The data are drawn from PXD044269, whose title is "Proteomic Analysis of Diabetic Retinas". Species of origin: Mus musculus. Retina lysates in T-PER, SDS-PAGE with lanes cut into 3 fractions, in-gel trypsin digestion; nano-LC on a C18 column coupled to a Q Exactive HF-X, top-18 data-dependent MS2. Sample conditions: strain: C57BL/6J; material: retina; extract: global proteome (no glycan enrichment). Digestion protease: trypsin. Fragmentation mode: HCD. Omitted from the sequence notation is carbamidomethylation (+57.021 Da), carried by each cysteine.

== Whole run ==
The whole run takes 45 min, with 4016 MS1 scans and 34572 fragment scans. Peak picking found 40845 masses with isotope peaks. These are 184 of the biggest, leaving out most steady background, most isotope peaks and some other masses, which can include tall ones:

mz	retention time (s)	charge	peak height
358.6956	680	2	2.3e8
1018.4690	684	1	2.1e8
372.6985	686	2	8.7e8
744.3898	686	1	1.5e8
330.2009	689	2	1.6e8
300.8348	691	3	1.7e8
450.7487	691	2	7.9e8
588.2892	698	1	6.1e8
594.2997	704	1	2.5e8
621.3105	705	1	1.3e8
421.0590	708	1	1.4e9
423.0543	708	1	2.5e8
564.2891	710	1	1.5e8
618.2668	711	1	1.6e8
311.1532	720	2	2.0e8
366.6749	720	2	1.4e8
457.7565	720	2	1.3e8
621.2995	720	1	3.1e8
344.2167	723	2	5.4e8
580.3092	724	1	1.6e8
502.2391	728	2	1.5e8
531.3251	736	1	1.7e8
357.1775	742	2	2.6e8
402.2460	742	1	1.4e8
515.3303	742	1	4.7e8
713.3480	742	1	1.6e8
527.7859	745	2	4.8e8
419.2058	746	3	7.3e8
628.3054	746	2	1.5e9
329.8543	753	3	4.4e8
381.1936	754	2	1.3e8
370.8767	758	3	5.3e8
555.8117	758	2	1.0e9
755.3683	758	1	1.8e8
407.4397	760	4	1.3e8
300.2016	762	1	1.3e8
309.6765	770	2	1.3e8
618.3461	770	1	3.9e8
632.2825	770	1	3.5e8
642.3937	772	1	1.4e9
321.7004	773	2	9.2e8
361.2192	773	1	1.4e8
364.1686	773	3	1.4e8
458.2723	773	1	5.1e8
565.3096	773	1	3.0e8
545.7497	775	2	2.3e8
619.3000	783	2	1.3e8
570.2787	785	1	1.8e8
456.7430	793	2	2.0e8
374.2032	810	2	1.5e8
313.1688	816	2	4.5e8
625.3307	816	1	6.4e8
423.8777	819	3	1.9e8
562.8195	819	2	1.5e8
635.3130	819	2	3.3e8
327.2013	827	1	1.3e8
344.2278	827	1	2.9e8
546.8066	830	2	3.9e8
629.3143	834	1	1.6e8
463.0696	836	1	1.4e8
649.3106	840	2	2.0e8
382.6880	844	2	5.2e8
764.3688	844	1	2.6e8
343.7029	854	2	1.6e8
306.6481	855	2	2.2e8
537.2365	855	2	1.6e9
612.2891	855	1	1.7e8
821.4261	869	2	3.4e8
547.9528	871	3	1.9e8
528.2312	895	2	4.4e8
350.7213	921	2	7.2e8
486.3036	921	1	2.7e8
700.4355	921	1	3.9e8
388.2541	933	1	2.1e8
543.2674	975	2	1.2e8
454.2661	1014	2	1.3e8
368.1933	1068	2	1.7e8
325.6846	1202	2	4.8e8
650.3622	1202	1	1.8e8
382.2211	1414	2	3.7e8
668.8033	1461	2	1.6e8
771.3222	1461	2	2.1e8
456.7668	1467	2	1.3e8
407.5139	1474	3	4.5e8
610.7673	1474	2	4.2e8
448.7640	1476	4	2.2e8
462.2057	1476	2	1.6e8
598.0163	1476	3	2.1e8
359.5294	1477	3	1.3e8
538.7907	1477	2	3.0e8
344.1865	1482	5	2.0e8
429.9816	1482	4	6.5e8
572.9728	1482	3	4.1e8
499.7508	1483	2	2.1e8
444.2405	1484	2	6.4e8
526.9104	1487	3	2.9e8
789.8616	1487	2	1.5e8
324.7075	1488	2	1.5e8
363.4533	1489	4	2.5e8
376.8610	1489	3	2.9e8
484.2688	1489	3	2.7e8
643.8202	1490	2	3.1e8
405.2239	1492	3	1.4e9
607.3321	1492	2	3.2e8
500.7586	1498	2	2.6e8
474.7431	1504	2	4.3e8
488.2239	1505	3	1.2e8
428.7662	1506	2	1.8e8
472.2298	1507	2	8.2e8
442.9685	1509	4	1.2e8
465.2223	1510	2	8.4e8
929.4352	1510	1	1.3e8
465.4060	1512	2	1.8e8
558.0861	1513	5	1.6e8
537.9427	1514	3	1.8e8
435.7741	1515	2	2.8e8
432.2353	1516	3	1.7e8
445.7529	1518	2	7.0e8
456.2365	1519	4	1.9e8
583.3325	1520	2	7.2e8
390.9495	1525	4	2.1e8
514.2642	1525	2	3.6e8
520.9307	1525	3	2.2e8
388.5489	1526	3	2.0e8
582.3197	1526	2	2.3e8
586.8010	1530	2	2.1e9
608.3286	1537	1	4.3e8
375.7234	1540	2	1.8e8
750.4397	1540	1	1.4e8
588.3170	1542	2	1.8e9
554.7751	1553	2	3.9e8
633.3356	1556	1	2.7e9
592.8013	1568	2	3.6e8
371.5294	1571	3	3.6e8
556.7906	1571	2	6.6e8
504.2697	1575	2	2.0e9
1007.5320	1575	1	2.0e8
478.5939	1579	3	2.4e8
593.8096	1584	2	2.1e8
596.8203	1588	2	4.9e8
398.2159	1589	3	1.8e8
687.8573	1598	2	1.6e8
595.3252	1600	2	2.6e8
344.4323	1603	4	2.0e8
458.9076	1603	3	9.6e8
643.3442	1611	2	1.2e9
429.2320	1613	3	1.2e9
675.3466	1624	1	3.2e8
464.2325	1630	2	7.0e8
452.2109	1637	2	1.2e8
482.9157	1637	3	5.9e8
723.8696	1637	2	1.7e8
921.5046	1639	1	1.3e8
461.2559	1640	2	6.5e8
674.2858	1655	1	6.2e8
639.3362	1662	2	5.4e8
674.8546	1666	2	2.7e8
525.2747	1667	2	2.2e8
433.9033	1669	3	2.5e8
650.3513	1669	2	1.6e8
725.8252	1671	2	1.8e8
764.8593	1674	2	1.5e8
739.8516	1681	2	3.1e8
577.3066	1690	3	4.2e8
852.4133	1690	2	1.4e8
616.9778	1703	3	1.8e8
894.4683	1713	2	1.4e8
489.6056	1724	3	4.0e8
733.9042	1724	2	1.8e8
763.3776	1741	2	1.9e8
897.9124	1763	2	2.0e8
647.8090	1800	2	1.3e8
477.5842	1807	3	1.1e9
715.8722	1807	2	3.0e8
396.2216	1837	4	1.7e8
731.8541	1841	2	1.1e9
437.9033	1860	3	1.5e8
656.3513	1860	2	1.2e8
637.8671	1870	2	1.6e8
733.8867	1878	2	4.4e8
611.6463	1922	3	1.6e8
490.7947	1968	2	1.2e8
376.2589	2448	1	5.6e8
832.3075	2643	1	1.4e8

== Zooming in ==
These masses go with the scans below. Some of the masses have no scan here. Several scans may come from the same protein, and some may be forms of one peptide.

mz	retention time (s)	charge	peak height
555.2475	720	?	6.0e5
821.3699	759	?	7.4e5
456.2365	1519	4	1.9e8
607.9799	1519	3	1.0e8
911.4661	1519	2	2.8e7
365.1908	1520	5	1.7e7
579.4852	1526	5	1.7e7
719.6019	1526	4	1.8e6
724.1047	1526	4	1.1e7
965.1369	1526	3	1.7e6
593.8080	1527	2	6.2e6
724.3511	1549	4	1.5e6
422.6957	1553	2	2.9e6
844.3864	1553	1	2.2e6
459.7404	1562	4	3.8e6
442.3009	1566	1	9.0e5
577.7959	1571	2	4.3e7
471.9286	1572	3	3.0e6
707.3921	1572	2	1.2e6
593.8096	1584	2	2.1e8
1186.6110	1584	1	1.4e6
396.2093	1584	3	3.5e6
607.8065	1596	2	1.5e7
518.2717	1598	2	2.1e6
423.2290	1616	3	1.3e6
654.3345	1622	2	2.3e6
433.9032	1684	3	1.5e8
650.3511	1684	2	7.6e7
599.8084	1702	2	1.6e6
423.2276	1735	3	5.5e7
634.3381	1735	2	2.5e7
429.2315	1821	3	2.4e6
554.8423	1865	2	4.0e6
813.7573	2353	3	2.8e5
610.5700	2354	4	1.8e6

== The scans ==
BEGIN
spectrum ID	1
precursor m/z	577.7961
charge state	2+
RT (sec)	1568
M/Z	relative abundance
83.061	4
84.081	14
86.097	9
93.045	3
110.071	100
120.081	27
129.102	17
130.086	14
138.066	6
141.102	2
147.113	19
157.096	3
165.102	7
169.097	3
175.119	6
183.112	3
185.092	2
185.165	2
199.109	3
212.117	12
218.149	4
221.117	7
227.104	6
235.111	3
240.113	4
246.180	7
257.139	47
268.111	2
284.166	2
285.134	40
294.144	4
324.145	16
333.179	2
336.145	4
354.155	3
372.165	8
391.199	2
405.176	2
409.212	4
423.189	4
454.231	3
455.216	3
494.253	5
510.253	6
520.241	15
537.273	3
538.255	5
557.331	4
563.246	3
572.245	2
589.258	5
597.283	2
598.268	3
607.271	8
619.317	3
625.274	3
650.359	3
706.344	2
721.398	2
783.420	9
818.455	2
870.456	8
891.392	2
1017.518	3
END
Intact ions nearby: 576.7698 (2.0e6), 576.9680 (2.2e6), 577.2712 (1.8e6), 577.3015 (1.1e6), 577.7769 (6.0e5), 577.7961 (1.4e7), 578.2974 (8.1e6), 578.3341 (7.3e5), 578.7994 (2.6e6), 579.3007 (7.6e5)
Potential peptides:
1. HFSPED(-h2o)LTVK 70%
2. HFSPEDLT(-h2o)VK 15%
3. something else 15%
Marked peaks for the first candidate: 147.113 y1, 246.180 y2, 557.331 y5, 783.420 y7, 870.456 y8, 1017.518 y9, 285.134 b2, 372.165 b3, 598.268 b5, 455.216 b8++, 129.102 y1-H2O, 130.086 y1-NH3, 354.155 b3-H2O, 891.392 b8-H2O, 257.139 a2, 157.096 int SP-CO, 185.092 int SP, 199.109 int PE-CO, 227.104 int PE, 84.081 Imm-K-NH3, 86.097 Imm-L/I, 110.071 Imm-H, 120.081 Imm-F

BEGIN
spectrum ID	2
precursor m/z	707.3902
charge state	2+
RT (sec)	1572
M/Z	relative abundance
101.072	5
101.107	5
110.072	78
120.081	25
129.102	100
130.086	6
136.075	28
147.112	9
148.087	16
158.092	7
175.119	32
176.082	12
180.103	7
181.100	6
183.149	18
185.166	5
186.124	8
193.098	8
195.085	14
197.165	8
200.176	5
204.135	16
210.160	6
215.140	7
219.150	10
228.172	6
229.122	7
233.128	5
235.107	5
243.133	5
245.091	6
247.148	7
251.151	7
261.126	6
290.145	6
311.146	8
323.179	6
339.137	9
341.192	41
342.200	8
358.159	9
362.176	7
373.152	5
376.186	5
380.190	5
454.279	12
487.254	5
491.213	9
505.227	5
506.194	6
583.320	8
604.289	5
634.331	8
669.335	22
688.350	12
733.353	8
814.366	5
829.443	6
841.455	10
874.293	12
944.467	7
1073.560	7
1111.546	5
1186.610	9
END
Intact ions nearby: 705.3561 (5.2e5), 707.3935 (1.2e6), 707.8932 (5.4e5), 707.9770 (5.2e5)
Potential peptides:
1. KVLEDFVEIHGK 99%
Marked peaks: 147.112 y1, 204.135 y2, 341.192 y3, 454.279 y4, 583.320 y5, 829.443 y7, 944.467 y8, 1186.610 y10, 228.172 b2, 634.331 b11++, 129.102 y1-H2O, 130.086 y1-NH3, 186.124 y2-H2O, 210.160 b2-H2O, 101.107 a1, 200.176 a2, 342.200 int VLE, 358.159 int LED, 376.186 int FVE, 380.190 int EIH, 491.213 int EDFV, 505.227 int LEDF, 110.072 Imm-H, 120.081 Imm-F

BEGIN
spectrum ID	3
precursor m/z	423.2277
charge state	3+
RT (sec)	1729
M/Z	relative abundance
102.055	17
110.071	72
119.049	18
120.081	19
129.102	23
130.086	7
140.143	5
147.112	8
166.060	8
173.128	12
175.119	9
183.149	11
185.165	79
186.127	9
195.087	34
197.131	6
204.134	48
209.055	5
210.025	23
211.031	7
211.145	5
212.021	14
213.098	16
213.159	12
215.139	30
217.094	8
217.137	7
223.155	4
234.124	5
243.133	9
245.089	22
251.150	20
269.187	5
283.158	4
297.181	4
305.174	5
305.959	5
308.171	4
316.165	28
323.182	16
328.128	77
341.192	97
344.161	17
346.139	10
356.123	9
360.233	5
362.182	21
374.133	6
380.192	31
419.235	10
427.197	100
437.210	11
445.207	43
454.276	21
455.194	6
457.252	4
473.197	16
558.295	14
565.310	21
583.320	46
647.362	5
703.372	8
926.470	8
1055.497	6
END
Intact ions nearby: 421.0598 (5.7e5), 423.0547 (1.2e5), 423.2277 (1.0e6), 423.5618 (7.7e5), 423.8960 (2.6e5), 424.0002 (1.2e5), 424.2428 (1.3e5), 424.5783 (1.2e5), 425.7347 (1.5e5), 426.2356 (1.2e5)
Compared with scan 2, this peptide measures about 146.10 Da lighter. The peaks in common include that scan's y1, y2, y3, y4 and y5.
Potential peptides:
1. VLED(-h2o)FVEIHGK 75%
2. VLE(-h2o)DFVEIHGK 10%
3. VLEDFVE(-h2o)IHGK 5%
Marked peaks for the first candidate: 147.112 y1, 204.134 y2, 341.192 y3, 454.276 y4, 583.320 y5, 926.470 y8, 213.159 b2, 129.102 y1-H2O, 130.086 y1-NH3, 323.182 y3-H2O, 565.310 y5-H2O, 283.158 y5-H2O++, 185.165 a2, 308.171 int IHG, 344.161 int D(-h2o)FV, 356.123 int ED(-h2o)F-H2O, 362.182 int EIH-H2O, 374.133 int ED(-h2o)F, 380.192 int EIH, 437.210 int EIHG, 102.055 Imm-E, 110.071 Imm-H, 120.081 Imm-F

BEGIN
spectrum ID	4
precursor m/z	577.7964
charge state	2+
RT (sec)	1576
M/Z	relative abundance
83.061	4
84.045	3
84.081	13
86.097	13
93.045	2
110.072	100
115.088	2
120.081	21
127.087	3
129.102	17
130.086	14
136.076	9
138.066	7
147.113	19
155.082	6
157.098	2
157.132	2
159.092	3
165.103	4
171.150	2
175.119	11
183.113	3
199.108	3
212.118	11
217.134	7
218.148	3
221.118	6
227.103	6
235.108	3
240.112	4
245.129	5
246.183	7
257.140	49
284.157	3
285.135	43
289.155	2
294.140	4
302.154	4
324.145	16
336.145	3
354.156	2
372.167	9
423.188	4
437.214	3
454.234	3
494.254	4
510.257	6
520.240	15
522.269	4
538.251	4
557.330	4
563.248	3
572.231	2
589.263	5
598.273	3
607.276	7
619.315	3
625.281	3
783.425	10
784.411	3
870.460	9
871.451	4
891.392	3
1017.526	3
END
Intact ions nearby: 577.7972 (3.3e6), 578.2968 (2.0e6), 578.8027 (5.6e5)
Potential peptides:
1. HFSPED(-h2o)LTVK 70%
2. HFSPEDLT(-h2o)VK 15%
3. something else 15%
Marked peaks for the first candidate: 147.113 y1, 246.183 y2, 557.330 y5, 783.425 y7, 870.460 y8, 1017.526 y9, 285.135 b2, 372.167 b3, 129.102 y1-H2O, 130.086 y1-NH3, 354.156 b3-H2O, 891.392 b8-H2O, 257.140 a2, 199.108 int PE-CO, 227.103 int PE, 235.108 int FS, 538.251 int PED(-h2o)LT, 84.045 Imm-E-H2O, 84.081 Imm-K-NH3, 86.097 Imm-L/I, 110.072 Imm-H, 120.081 Imm-F

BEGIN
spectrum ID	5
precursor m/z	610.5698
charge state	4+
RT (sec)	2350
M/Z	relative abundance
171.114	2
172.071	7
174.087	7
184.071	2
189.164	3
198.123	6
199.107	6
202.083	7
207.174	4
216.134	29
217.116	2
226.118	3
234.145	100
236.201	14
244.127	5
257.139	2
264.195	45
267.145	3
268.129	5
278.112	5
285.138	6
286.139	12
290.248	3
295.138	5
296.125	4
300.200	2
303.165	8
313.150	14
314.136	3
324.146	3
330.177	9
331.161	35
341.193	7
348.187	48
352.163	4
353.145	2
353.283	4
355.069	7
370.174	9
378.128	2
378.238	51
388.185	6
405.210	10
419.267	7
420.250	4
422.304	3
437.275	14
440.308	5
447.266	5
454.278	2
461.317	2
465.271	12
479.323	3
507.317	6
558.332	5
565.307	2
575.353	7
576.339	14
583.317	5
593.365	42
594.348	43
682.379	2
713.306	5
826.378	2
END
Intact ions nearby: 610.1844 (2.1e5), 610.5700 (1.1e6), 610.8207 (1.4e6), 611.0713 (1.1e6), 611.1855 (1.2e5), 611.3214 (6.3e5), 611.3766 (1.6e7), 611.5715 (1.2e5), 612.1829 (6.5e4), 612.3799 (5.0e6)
Relative to scan 2, the neutral mass is about 1025.48 Da heavier. Shared peaks include scan 2's y3, y4 and y5.
Potential peptides:
1. HFSPEDLTVKVLEDFVEIHGK 90%
Marked peaks: 341.193 y3, 454.278 y4, 583.317 y5, 682.379 y6, 576.339 y15+++, 285.138 b2, 826.378 b7, 565.307 y5-H2O, 257.139 a2

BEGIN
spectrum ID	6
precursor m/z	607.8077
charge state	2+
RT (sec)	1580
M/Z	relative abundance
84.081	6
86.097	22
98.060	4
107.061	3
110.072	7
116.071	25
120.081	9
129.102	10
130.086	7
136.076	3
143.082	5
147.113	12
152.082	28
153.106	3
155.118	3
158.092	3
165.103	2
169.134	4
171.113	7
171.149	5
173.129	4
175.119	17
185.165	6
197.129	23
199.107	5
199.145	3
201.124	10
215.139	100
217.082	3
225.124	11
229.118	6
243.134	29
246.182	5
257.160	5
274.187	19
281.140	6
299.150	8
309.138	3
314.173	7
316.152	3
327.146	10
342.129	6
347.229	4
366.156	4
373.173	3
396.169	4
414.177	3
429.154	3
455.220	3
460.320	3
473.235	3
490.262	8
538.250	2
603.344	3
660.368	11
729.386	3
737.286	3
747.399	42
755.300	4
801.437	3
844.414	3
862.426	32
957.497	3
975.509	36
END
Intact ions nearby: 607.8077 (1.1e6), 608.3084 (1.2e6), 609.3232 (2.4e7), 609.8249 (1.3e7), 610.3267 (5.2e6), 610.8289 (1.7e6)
Potential peptides:
1. (ac)-HFSPEDLTVK 70%
2. something else 30%
Marked peaks: 147.113 y1, 246.182 y2, 347.229 y3, 801.437 y7, 327.146 b2, 414.177 b3, 755.300 b6, 129.102 y1-H2O, 130.086 y1-NH3, 309.138 b2-H2O, 396.169 b3-H2O, 737.286 b6-H2O, 152.082 a1, 299.150 a2, 342.129 int PED, 84.081 Imm-K-NH3, 86.097 Imm-L/I, 110.072 Imm-H, 120.081 Imm-F

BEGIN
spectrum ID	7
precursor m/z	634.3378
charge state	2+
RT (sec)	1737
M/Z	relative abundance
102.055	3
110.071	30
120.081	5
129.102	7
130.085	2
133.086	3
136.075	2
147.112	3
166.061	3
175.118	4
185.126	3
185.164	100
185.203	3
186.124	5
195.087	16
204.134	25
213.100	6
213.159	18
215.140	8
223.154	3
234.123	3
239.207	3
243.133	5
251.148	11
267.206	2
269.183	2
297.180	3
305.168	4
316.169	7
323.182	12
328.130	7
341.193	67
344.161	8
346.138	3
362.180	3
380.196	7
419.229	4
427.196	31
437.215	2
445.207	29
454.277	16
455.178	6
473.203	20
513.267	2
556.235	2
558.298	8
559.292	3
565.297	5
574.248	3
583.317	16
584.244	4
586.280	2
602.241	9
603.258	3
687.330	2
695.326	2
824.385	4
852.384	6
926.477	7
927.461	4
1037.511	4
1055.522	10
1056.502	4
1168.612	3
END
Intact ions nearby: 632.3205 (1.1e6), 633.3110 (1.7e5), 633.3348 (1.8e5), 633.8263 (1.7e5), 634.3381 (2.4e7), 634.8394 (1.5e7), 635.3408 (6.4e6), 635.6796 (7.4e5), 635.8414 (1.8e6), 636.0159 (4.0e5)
Compared with scan 2, this peptide measures about 146.10 Da lighter. The peaks in common include scan 2's y1, y2, y3, y4 and y5.
Potential peptides:
1. VLED(-h2o)FVEIHGK 75%
2. VLE(-h2o)DFVEIHGK 10%
3. something else 15%
Marked peaks for the first candidate: 147.112 y1, 204.134 y2, 341.193 y3, 454.277 y4, 583.317 y5, 926.477 y8, 1055.522 y9, 1168.612 y10, 213.159 b2, 586.280 b5, 129.102 y1-H2O, 130.085 y1-NH3, 186.124 y2-H2O, 323.182 y3-H2O, 1037.511 y9-H2O, 185.164 a2, 195.087 int HG, 215.140 int LE-CO, 223.154 int IH-CO, 243.133 int LE, 251.148 int IH, 344.161 int D(-h2o)FV, 437.215 int EIHG, 473.203 int ED(-h2o)FV, 102.055 Imm-E, 110.071 Imm-H, 120.081 Imm-F

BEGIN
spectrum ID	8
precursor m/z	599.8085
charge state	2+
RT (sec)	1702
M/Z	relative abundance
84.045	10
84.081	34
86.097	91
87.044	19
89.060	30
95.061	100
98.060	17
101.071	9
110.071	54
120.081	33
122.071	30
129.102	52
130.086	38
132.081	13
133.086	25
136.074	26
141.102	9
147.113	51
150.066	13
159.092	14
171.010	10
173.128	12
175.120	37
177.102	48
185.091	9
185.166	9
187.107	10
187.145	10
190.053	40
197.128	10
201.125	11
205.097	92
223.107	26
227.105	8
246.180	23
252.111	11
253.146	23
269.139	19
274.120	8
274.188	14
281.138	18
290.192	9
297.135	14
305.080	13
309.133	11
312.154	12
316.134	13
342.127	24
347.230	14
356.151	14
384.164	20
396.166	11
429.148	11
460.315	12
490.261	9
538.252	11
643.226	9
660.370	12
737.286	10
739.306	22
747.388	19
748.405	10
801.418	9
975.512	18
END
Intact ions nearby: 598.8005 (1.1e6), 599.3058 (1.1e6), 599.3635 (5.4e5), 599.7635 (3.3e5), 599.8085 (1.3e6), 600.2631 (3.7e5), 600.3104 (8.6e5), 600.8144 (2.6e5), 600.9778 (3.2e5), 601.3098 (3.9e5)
Potential peptides:
1. (+26)-HFSPEDLTVK 35%
2. something else 65%
Marked peaks: 147.113 y1, 246.180 y2, 347.230 y3, 460.315 y4, 739.306 b6, 129.102 y1-H2O, 130.086 y1-NH3, 84.045 Imm-E-H2O, 84.081 Imm-K-NH3, 86.097 Imm-L/I, 110.071 Imm-H, 120.081 Imm-F

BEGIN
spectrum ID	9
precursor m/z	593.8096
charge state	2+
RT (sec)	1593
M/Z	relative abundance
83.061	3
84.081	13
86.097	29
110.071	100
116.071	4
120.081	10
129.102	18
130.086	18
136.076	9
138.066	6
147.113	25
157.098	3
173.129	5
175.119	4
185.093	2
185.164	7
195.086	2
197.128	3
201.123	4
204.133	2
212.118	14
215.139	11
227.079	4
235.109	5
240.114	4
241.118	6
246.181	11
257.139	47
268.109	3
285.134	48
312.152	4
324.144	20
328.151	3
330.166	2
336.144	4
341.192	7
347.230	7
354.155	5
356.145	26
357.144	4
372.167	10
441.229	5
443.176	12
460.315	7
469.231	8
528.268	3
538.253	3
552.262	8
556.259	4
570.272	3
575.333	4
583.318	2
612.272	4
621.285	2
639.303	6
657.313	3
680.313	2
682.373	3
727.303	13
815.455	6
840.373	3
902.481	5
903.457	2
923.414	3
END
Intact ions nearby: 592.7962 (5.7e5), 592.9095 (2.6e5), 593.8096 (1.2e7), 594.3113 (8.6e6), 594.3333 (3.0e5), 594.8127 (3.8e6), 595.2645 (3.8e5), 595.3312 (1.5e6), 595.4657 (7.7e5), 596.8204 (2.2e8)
Potential peptides:
1. HFSPE(me)DLTVK 85%
2. something else 15%
Marked peaks: 147.113 y1, 246.181 y2, 347.230 y3, 460.315 y4, 575.333 y5, 815.455 y7, 902.481 y8, 285.134 b2, 372.167 b3, 612.272 b5, 727.303 b6, 840.373 b7, 129.102 y1-H2O, 130.086 y1-NH3, 354.155 b3-H2O, 923.414 b8-H2O, 257.139 a2, 157.098 int SP-CO, 173.129 int TV-CO, 185.093 int SP, 197.128 int LT-H2O, 201.123 int TV, 215.139 int LT, 235.109 int FS, 241.118 int PE(me), 312.152 int DLT-H2O, 328.151 int SPE(me), 330.166 int DLT, 356.145 int PE(me)D, 443.176 int SPE(me)D, 469.231 int PE(me)DL, 570.272 int PE(me)DLT, 84.081 Imm-K-NH3, 86.097 Imm-L/I, 110.071 Imm-H, 120.081 Imm-F

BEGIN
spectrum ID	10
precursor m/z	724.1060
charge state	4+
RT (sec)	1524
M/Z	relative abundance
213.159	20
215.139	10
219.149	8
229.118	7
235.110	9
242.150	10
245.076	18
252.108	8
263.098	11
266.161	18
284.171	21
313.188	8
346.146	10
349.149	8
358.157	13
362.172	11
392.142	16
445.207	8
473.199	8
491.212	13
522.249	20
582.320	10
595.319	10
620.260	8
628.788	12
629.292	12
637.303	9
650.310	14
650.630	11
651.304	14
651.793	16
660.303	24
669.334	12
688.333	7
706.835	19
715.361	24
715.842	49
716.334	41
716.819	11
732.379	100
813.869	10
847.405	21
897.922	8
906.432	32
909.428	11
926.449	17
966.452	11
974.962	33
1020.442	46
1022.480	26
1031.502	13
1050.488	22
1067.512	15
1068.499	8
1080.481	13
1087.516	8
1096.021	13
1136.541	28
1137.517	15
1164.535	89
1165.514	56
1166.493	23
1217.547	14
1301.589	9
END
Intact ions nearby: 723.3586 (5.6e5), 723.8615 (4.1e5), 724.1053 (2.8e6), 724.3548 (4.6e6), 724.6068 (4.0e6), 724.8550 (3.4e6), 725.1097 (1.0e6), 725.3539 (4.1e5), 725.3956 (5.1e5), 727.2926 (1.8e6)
Potential peptides:
1. VLEDFVEIHGKHNERQDDHGYISR 90%
Marked peaks: 595.319 y5, 732.379 y6, 847.405 y7, 813.869 y13++, 906.432 y15++, 974.962 y16++, 650.310 y16+++, 1031.502 y17++, 1096.021 y18++, 213.159 b2, 897.922 y15-NH3++, 966.452 y16-NH3++, 1087.516 y18-NH3++, 1136.541 y19-H2O++, 362.172 int DFV, 491.212 int EDFV

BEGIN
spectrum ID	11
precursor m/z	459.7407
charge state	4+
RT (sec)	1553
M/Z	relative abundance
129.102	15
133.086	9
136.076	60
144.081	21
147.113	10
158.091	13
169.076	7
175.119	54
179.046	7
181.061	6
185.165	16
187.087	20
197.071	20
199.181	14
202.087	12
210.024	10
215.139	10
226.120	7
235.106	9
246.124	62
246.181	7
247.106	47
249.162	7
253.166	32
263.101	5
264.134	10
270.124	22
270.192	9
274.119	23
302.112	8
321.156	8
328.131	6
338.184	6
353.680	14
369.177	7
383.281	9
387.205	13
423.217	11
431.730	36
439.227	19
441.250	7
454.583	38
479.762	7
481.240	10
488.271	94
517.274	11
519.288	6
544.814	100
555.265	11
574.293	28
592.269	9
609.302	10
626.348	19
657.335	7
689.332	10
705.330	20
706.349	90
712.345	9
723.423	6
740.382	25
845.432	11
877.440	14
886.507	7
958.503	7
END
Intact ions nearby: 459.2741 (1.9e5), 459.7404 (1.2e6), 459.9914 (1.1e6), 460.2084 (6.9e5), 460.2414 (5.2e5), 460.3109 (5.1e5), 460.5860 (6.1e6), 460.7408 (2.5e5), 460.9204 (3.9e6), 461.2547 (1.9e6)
Potential peptides:
1. VLEDFVE(me)IHGKHNER 15%
2. VLE(me)DFVEIHGKHNER 15%
3. VLED(me)FVEIHGKHNER 5%
4. something else 65%
Marked peaks for the first candidate: 175.119 y1, 555.265 y4, 740.382 y6, 877.440 y7, 439.227 y7++, 158.091 y1-NH3, 185.165 a2

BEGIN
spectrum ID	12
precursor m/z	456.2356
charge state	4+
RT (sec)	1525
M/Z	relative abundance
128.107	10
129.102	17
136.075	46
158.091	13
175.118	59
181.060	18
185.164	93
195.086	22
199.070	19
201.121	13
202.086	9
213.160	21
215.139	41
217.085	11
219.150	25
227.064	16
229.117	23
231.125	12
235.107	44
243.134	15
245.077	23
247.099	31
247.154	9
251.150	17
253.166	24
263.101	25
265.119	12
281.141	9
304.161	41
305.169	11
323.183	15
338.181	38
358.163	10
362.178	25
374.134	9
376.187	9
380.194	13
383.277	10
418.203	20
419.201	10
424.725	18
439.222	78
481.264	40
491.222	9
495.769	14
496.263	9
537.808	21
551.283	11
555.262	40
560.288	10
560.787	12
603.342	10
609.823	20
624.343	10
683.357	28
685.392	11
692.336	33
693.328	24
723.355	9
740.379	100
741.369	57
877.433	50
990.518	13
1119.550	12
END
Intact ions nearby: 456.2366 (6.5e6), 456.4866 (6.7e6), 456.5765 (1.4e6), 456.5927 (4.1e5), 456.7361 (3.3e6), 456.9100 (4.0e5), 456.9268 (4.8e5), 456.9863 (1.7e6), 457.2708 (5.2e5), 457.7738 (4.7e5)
Relative to scan 10, this peptide measures about 1071.48 Da lighter. The peaks in common include scan 10's b2. Moved by the same mass, divided by the ion's charge: that scan's y16++ to 439.222 (y7++ here), y17++ to 495.769 (y8++ here), y18++ to 560.288 (y9++ here).
Potential peptides:
1. VLEDFVEIHGKHNER 99%
Marked peaks: 175.118 y1, 304.161 y2, 418.203 y3, 555.262 y4, 683.357 y5, 740.379 y6, 877.433 y7, 439.222 y7++, 990.518 y8, 495.769 y8++, 1119.550 y9, 560.288 y9++, 609.823 y10++, 213.160 b2, 158.091 y1-NH3, 723.355 y6-NH3, 362.178 y6-NH3++, 551.283 y9-H2O++, 185.164 a2, 195.086 int HG, 215.139 int LE-CO, 227.064 int ED-H2O, 229.117 int VE, 235.107 int DF-CO, 243.134 int LE, 245.077 int ED, 251.150 int IH, 263.101 int DF, 323.183 int HGK, 358.163 int LED, 376.187 int FVE, 380.194 int EIH, 560.787 y9++ iso1

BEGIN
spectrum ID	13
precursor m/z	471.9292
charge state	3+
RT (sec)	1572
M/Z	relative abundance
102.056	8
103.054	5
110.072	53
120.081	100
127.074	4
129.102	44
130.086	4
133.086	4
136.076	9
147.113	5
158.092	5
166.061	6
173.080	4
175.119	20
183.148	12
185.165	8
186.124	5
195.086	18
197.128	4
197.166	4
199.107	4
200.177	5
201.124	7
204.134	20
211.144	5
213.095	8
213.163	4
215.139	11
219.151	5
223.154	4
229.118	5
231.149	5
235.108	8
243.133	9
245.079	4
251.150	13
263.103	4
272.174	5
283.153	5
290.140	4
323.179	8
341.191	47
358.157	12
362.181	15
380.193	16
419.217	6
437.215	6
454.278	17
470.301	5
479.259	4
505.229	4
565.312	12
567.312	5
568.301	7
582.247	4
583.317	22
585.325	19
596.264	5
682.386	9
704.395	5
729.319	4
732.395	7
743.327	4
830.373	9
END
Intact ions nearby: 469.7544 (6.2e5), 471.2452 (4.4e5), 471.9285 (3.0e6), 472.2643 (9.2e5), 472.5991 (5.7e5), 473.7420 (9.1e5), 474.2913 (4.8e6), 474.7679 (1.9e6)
The same neutral mass as scan 2, in a different charge state and at about the same time. Shared peaks include scan 2's y1, y2, y3, y4 and y5.
Potential peptides:
1. KVLEDFVEIHGK 99%
Marked peaks: 147.113 y1, 204.134 y2, 341.191 y3, 454.278 y4, 583.317 y5, 682.386 y6, 470.301 b4, 585.325 b5, 732.395 b6, 129.102 y1-H2O, 130.086 y1-NH3, 186.124 y2-H2O, 565.312 y5-H2O, 211.144 b2-NH3, 567.312 b5-H2O, 568.301 b5-NH3, 200.177 a2, 704.395 a6, 195.086 int HG, 201.124 int VE-CO, 215.139 int LE-CO, 223.154 int IH-CO, 229.118 int VE, 235.108 int DF-CO, 243.133 int LE, 245.079 int ED, 251.150 int IH, 263.103 int DF, 362.181 int EIH-H2O, 380.193 int EIH, 437.215 int EIHG, 479.259 int VEIH, 505.229 int LEDF, 102.056 Imm-E, 110.072 Imm-H, 120.081 Imm-F

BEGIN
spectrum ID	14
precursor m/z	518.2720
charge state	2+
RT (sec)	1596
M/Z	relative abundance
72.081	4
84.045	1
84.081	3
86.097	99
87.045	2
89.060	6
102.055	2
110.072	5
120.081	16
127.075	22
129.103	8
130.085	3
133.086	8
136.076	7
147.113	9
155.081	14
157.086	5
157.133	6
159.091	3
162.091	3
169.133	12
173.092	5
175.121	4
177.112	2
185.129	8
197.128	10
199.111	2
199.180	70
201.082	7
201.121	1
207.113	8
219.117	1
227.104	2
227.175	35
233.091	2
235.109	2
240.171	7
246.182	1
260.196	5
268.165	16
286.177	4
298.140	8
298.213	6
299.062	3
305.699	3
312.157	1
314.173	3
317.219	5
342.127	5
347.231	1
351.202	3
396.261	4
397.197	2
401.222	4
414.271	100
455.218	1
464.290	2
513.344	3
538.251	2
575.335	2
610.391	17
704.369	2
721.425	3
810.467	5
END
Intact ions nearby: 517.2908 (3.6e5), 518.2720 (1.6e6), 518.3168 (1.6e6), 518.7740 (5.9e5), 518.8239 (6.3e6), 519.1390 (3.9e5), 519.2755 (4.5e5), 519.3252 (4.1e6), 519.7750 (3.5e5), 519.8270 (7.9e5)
Relative to scan 9, this peptide measures about 151.08 Da lighter. Recurring here: that scan's y1, y2, y3 and y5.
Potential peptides:
1. FSPEDLTVK 70%
2. something else 30%
Marked peaks: 147.113 y1, 246.182 y2, 347.231 y3, 575.335 y5, 704.369 y6, 401.222 y7++, 235.109 b2, 129.103 y1-H2O, 130.085 y1-NH3, 207.113 a2, 342.127 int PED, 72.081 Imm-V, 84.045 Imm-E-H2O, 84.081 Imm-K-NH3, 86.097 Imm-L/I, 102.055 Imm-E, 120.081 Imm-F

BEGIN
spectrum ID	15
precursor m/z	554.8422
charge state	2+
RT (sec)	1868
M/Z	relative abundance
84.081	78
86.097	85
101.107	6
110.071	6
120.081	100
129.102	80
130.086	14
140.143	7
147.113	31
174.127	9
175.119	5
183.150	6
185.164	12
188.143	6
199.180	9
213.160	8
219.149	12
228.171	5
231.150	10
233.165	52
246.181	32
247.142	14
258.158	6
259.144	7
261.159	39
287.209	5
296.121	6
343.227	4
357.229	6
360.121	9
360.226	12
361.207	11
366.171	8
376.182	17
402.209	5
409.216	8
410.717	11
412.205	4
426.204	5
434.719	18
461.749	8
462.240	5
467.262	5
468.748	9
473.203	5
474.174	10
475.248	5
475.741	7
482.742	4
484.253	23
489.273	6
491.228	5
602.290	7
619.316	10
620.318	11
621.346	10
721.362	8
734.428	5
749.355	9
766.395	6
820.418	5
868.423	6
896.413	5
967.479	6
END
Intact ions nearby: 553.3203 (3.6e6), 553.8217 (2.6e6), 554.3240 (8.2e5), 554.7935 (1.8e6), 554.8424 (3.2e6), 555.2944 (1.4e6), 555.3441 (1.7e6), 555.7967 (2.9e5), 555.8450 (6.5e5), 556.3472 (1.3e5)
Potential peptides:
1. KFVIFLDVK 45%
2. something else 55%
Marked peaks: 147.113 y1, 246.181 y2, 361.207 y3, 129.102 y1-H2O, 130.086 y1-NH3, 228.171 y2-H2O, 258.158 b2-H2O, 259.144 b2-NH3, 357.229 b3-H2O, 101.107 a1, 360.226 int FVI, 489.273 int IFLD, 84.081 Imm-K-NH3, 86.097 Imm-L/I, 120.081 Imm-F

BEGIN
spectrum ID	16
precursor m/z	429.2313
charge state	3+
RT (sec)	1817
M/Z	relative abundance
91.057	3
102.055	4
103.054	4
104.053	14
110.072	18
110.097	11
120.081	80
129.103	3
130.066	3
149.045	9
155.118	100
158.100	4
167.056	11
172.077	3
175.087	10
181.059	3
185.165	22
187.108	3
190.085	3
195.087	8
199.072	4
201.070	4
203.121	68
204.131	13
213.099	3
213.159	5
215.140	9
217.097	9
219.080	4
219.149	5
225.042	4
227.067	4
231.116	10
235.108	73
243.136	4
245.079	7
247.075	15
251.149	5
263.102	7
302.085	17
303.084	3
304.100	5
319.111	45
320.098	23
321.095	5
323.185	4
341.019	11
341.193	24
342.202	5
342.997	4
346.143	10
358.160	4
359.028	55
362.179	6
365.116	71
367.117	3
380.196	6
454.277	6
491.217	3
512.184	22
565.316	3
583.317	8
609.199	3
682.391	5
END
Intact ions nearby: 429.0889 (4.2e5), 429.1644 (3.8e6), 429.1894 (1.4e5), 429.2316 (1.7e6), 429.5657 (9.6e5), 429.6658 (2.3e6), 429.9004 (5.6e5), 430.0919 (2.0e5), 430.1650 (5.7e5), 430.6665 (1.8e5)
Compared with scan 13, this peptide measures about 128.09 Da lighter. Recurring here: scan 13's y2, y3, y4, y5 and y6. Shifted by that mass: scan 13's b4 to 342.202 (b3 here).
Potential peptides:
1. VLEDFVEIHGK 99%
Marked peaks: 204.131 y2, 341.193 y3, 454.277 y4, 583.317 y5, 682.391 y6, 213.159 b2, 342.202 b3, 129.103 y1-H2O, 187.108 y2-NH3, 323.185 y3-H2O, 565.316 y5-H2O, 185.165 a2, 358.160 int LED, 491.217 int EDFV, 102.055 Imm-E, 110.072 Imm-H, 120.081 Imm-F

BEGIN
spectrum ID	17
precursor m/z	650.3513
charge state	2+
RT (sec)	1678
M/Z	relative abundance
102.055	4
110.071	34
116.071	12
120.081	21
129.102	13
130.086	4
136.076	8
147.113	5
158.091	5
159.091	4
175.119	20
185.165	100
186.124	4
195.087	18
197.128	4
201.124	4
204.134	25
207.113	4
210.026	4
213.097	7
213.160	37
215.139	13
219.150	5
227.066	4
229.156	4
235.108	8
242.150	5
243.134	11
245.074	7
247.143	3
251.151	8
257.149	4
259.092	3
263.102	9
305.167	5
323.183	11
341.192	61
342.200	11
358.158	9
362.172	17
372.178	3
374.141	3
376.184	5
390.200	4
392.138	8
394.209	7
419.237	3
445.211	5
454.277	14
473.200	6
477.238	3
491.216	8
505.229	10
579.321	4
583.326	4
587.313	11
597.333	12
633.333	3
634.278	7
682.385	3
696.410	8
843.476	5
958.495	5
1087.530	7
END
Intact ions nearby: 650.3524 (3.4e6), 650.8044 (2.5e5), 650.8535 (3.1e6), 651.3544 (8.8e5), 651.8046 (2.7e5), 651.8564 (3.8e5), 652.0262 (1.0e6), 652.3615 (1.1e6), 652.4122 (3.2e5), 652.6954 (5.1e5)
Relative to scan 16, the neutral mass is about 14.02 Da heavier. Recurring here: that scan's b2, b3, y2, y3 and y4. Moved by the same mass: scan 16's y5 to 597.333, y6 to 696.410.
Potential peptides:
1. VLEDFVE(me)IHGK 90%
Marked peaks: 147.113 y1, 204.134 y2, 341.192 y3, 454.277 y4, 597.333 y5, 696.410 y6, 843.476 y7, 958.495 y8, 1087.530 y9, 213.160 b2, 342.200 b3, 129.102 y1-H2O, 130.086 y1-NH3, 186.124 y2-H2O, 323.183 y3-H2O, 579.321 y5-H2O, 185.165 a2, 195.087 int HG, 215.139 int LE-CO, 219.150 int FV-CO, 229.156 int E(me)I-CO, 235.108 int DF-CO, 243.134 int LE, 247.143 int FV, 251.151 int IH, 257.149 int E(me)I, 263.102 int DF, 358.158 int LED, 362.172 int DFV, 390.200 int FVE(me), 394.209 int E(me)IH, 491.216 int EDFV, 505.229 int LEDF, 102.055 Imm-E, 110.071 Imm-H, 120.081 Imm-F

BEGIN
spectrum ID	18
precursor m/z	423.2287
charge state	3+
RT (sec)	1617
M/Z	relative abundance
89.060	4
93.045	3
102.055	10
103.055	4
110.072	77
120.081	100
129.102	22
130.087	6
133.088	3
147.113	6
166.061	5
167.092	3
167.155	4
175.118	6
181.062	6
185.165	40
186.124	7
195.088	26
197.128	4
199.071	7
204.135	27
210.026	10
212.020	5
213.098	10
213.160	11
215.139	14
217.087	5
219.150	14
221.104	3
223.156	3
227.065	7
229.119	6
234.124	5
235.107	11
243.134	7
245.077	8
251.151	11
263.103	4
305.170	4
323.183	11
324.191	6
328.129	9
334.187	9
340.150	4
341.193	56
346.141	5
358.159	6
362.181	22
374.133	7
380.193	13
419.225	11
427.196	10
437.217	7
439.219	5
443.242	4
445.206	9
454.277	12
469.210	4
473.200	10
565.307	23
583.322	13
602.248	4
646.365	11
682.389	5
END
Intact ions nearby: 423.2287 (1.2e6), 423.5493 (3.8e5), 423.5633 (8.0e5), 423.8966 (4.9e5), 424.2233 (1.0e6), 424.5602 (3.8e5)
Potential peptides: unassigned

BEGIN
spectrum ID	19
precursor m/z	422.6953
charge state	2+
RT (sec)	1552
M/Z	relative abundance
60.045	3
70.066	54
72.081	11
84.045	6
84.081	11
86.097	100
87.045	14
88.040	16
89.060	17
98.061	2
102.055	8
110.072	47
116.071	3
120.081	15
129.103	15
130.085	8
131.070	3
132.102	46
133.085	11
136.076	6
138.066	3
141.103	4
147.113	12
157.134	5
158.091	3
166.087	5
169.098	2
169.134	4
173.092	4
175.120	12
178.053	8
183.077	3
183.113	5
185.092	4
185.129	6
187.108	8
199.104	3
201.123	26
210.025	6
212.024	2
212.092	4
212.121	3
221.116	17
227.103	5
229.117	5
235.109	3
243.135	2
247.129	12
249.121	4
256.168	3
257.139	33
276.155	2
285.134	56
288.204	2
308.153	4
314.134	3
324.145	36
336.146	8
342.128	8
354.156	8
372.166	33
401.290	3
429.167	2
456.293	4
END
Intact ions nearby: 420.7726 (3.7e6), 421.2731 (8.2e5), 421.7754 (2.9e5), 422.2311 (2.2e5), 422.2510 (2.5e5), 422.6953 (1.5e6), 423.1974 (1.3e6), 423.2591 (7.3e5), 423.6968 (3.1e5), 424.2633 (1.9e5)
Potential peptides:
1. HFSPEDL 90%
Marked peaks: 132.102 y1, 247.129 y2, 285.134 b2, 372.166 b3, 229.117 y2-H2O, 354.156 b3-H2O, 257.139 a2, 185.092 int SP, 227.103 int PE, 235.109 int FS, 314.134 int SPE, 342.128 int PED, 60.045 Imm-S, 70.066 Imm-P, 84.045 Imm-E-H2O, 86.097 Imm-L/I, 88.040 Imm-D, 102.055 Imm-E, 110.072 Imm-H, 120.081 Imm-F

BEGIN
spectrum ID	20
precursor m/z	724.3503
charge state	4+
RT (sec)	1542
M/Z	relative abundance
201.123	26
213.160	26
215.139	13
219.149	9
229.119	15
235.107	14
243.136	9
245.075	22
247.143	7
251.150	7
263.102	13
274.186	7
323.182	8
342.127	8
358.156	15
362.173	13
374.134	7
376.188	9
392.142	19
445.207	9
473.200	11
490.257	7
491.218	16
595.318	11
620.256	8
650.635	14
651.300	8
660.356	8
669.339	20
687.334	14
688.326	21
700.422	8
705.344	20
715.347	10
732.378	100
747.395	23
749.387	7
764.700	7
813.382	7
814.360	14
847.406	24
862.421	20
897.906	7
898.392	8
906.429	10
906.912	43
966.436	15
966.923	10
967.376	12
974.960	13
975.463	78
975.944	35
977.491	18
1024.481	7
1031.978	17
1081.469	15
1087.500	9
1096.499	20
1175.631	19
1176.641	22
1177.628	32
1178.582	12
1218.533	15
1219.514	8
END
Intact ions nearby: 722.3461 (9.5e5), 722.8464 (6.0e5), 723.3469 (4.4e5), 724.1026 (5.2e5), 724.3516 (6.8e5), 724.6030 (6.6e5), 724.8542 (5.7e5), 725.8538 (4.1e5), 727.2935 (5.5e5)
Relative to scan 10, this peptide measures about 0.98 Da heavier. The peaks in common include scan 10's b2, y5, y6 and y7. Moved by the same mass, divided by the ion's charge: scan 10's y13++ to 814.360, y15++ to 906.912, y16++ to 975.463, y16+++ to 650.635, y17++ to 1031.978.
Potential peptides:
1. VLEDFVEIHGKHN(deam)ERQDDHGYISR 70%
2. VLEDFVEIHGKHNERQ(deam)DDHGYISR 20%
3. something else 10%
Marked peaks for the first candidate: 595.318 y5, 732.378 y6, 847.406 y7, 688.326 y11++, 814.360 y13++, 906.912 y15++, 975.463 y16++, 650.635 y16+++, 1031.978 y17++, 1096.499 y18++, 813.382 y20+++, 213.160 b2, 1024.481 b17++, 715.347 y6-NH3, 473.200 y8-NH3++, 897.906 y15-H2O++, 898.392 y15-NH3++, 966.436 y16-H2O++, 966.923 y16-NH3++, 1087.500 y18-H2O++, 201.123 int IS, 219.149 int FV-CO, 229.119 int VE, 235.107 int DF-CO, 245.075 int ED, 247.143 int FV, 251.150 int IH, 263.102 int DF, 323.182 int HGK, 362.173 int DFV, 374.134 int EDF-H2O, 376.188 int FVE, 392.142 int EDF

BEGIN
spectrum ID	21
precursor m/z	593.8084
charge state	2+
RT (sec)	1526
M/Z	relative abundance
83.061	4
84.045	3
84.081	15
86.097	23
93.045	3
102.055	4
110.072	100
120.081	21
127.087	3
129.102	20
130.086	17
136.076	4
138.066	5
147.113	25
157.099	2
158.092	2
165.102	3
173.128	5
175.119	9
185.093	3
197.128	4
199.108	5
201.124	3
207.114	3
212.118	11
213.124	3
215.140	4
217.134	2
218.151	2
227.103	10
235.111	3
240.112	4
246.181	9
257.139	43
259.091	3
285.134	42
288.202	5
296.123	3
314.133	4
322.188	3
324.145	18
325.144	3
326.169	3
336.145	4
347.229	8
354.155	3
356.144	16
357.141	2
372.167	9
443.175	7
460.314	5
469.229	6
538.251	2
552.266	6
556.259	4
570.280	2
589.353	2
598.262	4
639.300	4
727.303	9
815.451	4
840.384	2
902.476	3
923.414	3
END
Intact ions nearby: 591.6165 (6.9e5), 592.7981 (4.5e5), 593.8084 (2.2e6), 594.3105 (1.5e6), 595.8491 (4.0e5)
Potential peptides: unidentified

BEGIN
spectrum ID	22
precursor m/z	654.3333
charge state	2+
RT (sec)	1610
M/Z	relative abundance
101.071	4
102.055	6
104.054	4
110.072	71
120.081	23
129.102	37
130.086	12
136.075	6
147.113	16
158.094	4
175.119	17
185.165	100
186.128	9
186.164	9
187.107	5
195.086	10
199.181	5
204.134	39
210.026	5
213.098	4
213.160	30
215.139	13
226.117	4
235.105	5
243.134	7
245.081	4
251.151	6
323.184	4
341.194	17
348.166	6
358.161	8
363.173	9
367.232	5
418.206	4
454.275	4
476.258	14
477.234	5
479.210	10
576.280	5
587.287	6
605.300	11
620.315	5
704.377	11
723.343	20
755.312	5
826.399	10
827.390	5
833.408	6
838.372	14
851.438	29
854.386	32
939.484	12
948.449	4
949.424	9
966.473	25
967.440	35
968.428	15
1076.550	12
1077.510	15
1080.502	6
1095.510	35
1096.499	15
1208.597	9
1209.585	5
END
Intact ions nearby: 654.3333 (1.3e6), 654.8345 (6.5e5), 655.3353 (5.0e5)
Compared with scan 16, the neutral mass is about 21.98 Da heavier. Shared peaks include that scan's b2, y2, y3 and y4. Moved by the same mass: that scan's y5 to 605.300, y6 to 704.377.
Potential peptides:
1. VLEDFVEIHGK with a sodium ion in place of a proton (+21.982 Da); the site is not settled 90%
Marked peaks: 147.113 y1, 204.134 y2, 341.194 y3, 454.275 y4, 605.300 y5, 704.377 y6, 851.438 y7, 966.473 y8, 1095.510 y9, 1208.597 y10, 213.160 b2, 854.386 b7, 129.102 y1-H2O, 130.086 y1-NH3, 187.107 y2-NH3, 323.184 y3-H2O, 587.287 y5-H2O, 948.449 y8-H2O, 949.424 y8-NH3, 1077.510 y9-H2O, 185.165 a2, 826.399 a7, 195.086 int HG, 215.139 int LE-CO, 243.134 int LE, 251.151 int IH, 358.161 int LED, 102.055 Imm-E, 110.072 Imm-H, 120.081 Imm-F

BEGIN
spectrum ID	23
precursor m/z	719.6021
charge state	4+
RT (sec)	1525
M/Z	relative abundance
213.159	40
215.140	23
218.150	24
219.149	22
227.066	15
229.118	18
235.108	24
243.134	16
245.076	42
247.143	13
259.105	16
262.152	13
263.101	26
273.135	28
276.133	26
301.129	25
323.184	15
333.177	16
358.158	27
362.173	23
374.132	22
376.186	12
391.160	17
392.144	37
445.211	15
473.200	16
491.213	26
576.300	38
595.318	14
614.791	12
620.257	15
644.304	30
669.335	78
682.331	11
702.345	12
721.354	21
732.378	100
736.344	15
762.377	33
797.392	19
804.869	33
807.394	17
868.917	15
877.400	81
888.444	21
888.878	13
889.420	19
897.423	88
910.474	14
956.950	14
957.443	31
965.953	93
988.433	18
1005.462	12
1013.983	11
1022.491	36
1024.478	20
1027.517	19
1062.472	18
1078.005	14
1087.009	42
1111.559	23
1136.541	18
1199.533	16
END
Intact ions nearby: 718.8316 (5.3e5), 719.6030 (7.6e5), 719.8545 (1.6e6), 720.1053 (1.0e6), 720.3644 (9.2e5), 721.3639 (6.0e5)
Potential peptides:
1. VLEDFVEIHGKHNERQDD(-h2o)HGYISR 40%
2. VLEDFVEIHGKHNERQD(-h2o)DHGYISR 40%
3. VLEDFVEIHGKHNE(-h2o)RQDDHGYISR 5%
4. something else 15%
Marked peaks for the first candidate: 262.152 y2, 595.318 y5, 732.378 y6, 358.158 y9+++, 614.791 y10++, 736.344 y12++, 804.869 y13++, 868.917 y14++, 897.423 y15++, 965.953 y16++, 644.304 y16+++, 1022.491 y17++, 1087.009 y18++, 1136.541 y19++, 213.159 b2, 956.950 y16-H2O++, 957.443 y16-NH3++, 1013.983 y17-NH3++, 1078.005 y18-H2O++, 323.184 int HGK, 362.173 int DFV, 374.132 int EDF-H2O, 376.186 int FVE, 392.144 int EDF, 491.213 int EDFV

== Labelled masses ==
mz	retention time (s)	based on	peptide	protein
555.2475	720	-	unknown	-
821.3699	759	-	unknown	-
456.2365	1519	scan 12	VLEDFVEIHGKHNER	Cryaa
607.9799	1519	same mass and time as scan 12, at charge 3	VLEDFVEIHGKHNER	Cryaa
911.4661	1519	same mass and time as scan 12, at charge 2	VLEDFVEIHGKHNER	Cryaa
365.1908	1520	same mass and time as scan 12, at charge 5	VLEDFVEIHGKHNER	Cryaa
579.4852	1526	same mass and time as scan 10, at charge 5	VLEDFVEIHGKHNERQDDHGYISR	Cryaa
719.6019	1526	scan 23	VLEDFVEIHGKHNERQDD(-h2o)HGYISR (site uncertain)	Cryaa
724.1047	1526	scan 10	VLEDFVEIHGKHNERQDDHGYISR	Cryaa
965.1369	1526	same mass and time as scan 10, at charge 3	VLEDFVEIHGKHNERQDDHGYISR	Cryaa
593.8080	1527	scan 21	unknown	-
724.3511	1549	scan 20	VLEDFVEIHGKHN(deam)ERQDDHGYISR (site uncertain)	Cryaa
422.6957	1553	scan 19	HFSPEDL	Cryaa
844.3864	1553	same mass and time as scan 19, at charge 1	HFSPEDL	Cryaa
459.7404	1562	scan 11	VLEDFVE(me)IHGKHNER (only a guess)	Cryaa, if the peptide is right
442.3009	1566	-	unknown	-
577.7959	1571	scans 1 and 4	HFSPED(-h2o)LTVK (site uncertain)	Cryaa
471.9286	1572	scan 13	KVLEDFVEIHGK	Cryaa
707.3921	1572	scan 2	KVLEDFVEIHGK	Cryaa
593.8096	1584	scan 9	HFSPE(me)DLTVK	Cryaa
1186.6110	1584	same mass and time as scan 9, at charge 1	HFSPE(me)DLTVK	Cryaa
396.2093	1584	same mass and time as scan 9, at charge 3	HFSPE(me)DLTVK	Cryaa
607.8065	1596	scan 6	(ac)-HFSPEDLTVK (uncertain)	Cryaa, if the peptide is right
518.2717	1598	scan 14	FSPEDLTVK (uncertain)	Cryaa, if the peptide is right
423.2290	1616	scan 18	unknown	-
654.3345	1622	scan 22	VLEDFVEIHGK + a sodium ion in place of a proton (+21.982 Da) (site open)	Cryaa
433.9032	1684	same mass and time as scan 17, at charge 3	VLEDFVE(me)IHGK	Cryaa
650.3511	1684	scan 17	VLEDFVE(me)IHGK	Cryaa
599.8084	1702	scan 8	(+26)-HFSPEDLTVK (only a guess)	Cryaa, if the peptide is right
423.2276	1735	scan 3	VLED(-h2o)FVEIHGK (site uncertain)	Cryaa
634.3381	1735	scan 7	VLED(-h2o)FVEIHGK (site uncertain)	Cryaa
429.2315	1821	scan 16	VLEDFVEIHGK	Cryaa
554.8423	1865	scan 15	KFVIFLDVK (only a guess)	Cryaa, if the peptide is right
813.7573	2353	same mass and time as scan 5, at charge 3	HFSPEDLTVKVLEDFVEIHGK	Cryaa
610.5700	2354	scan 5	HFSPEDLTVKVLEDFVEIHGK	Cryaa

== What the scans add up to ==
- Scans 1, 2, 3, 4, 5, 7, 9, 10, 12, 13, 16, 17, 19, 20, 22 and 23: 7 peptides of Alpha-crystallin A chain (Cryaa, P24622). These scans cover residues 102-135 of its 196 residues. Scans 6, 8, 11, 14 and 15 may belong here too.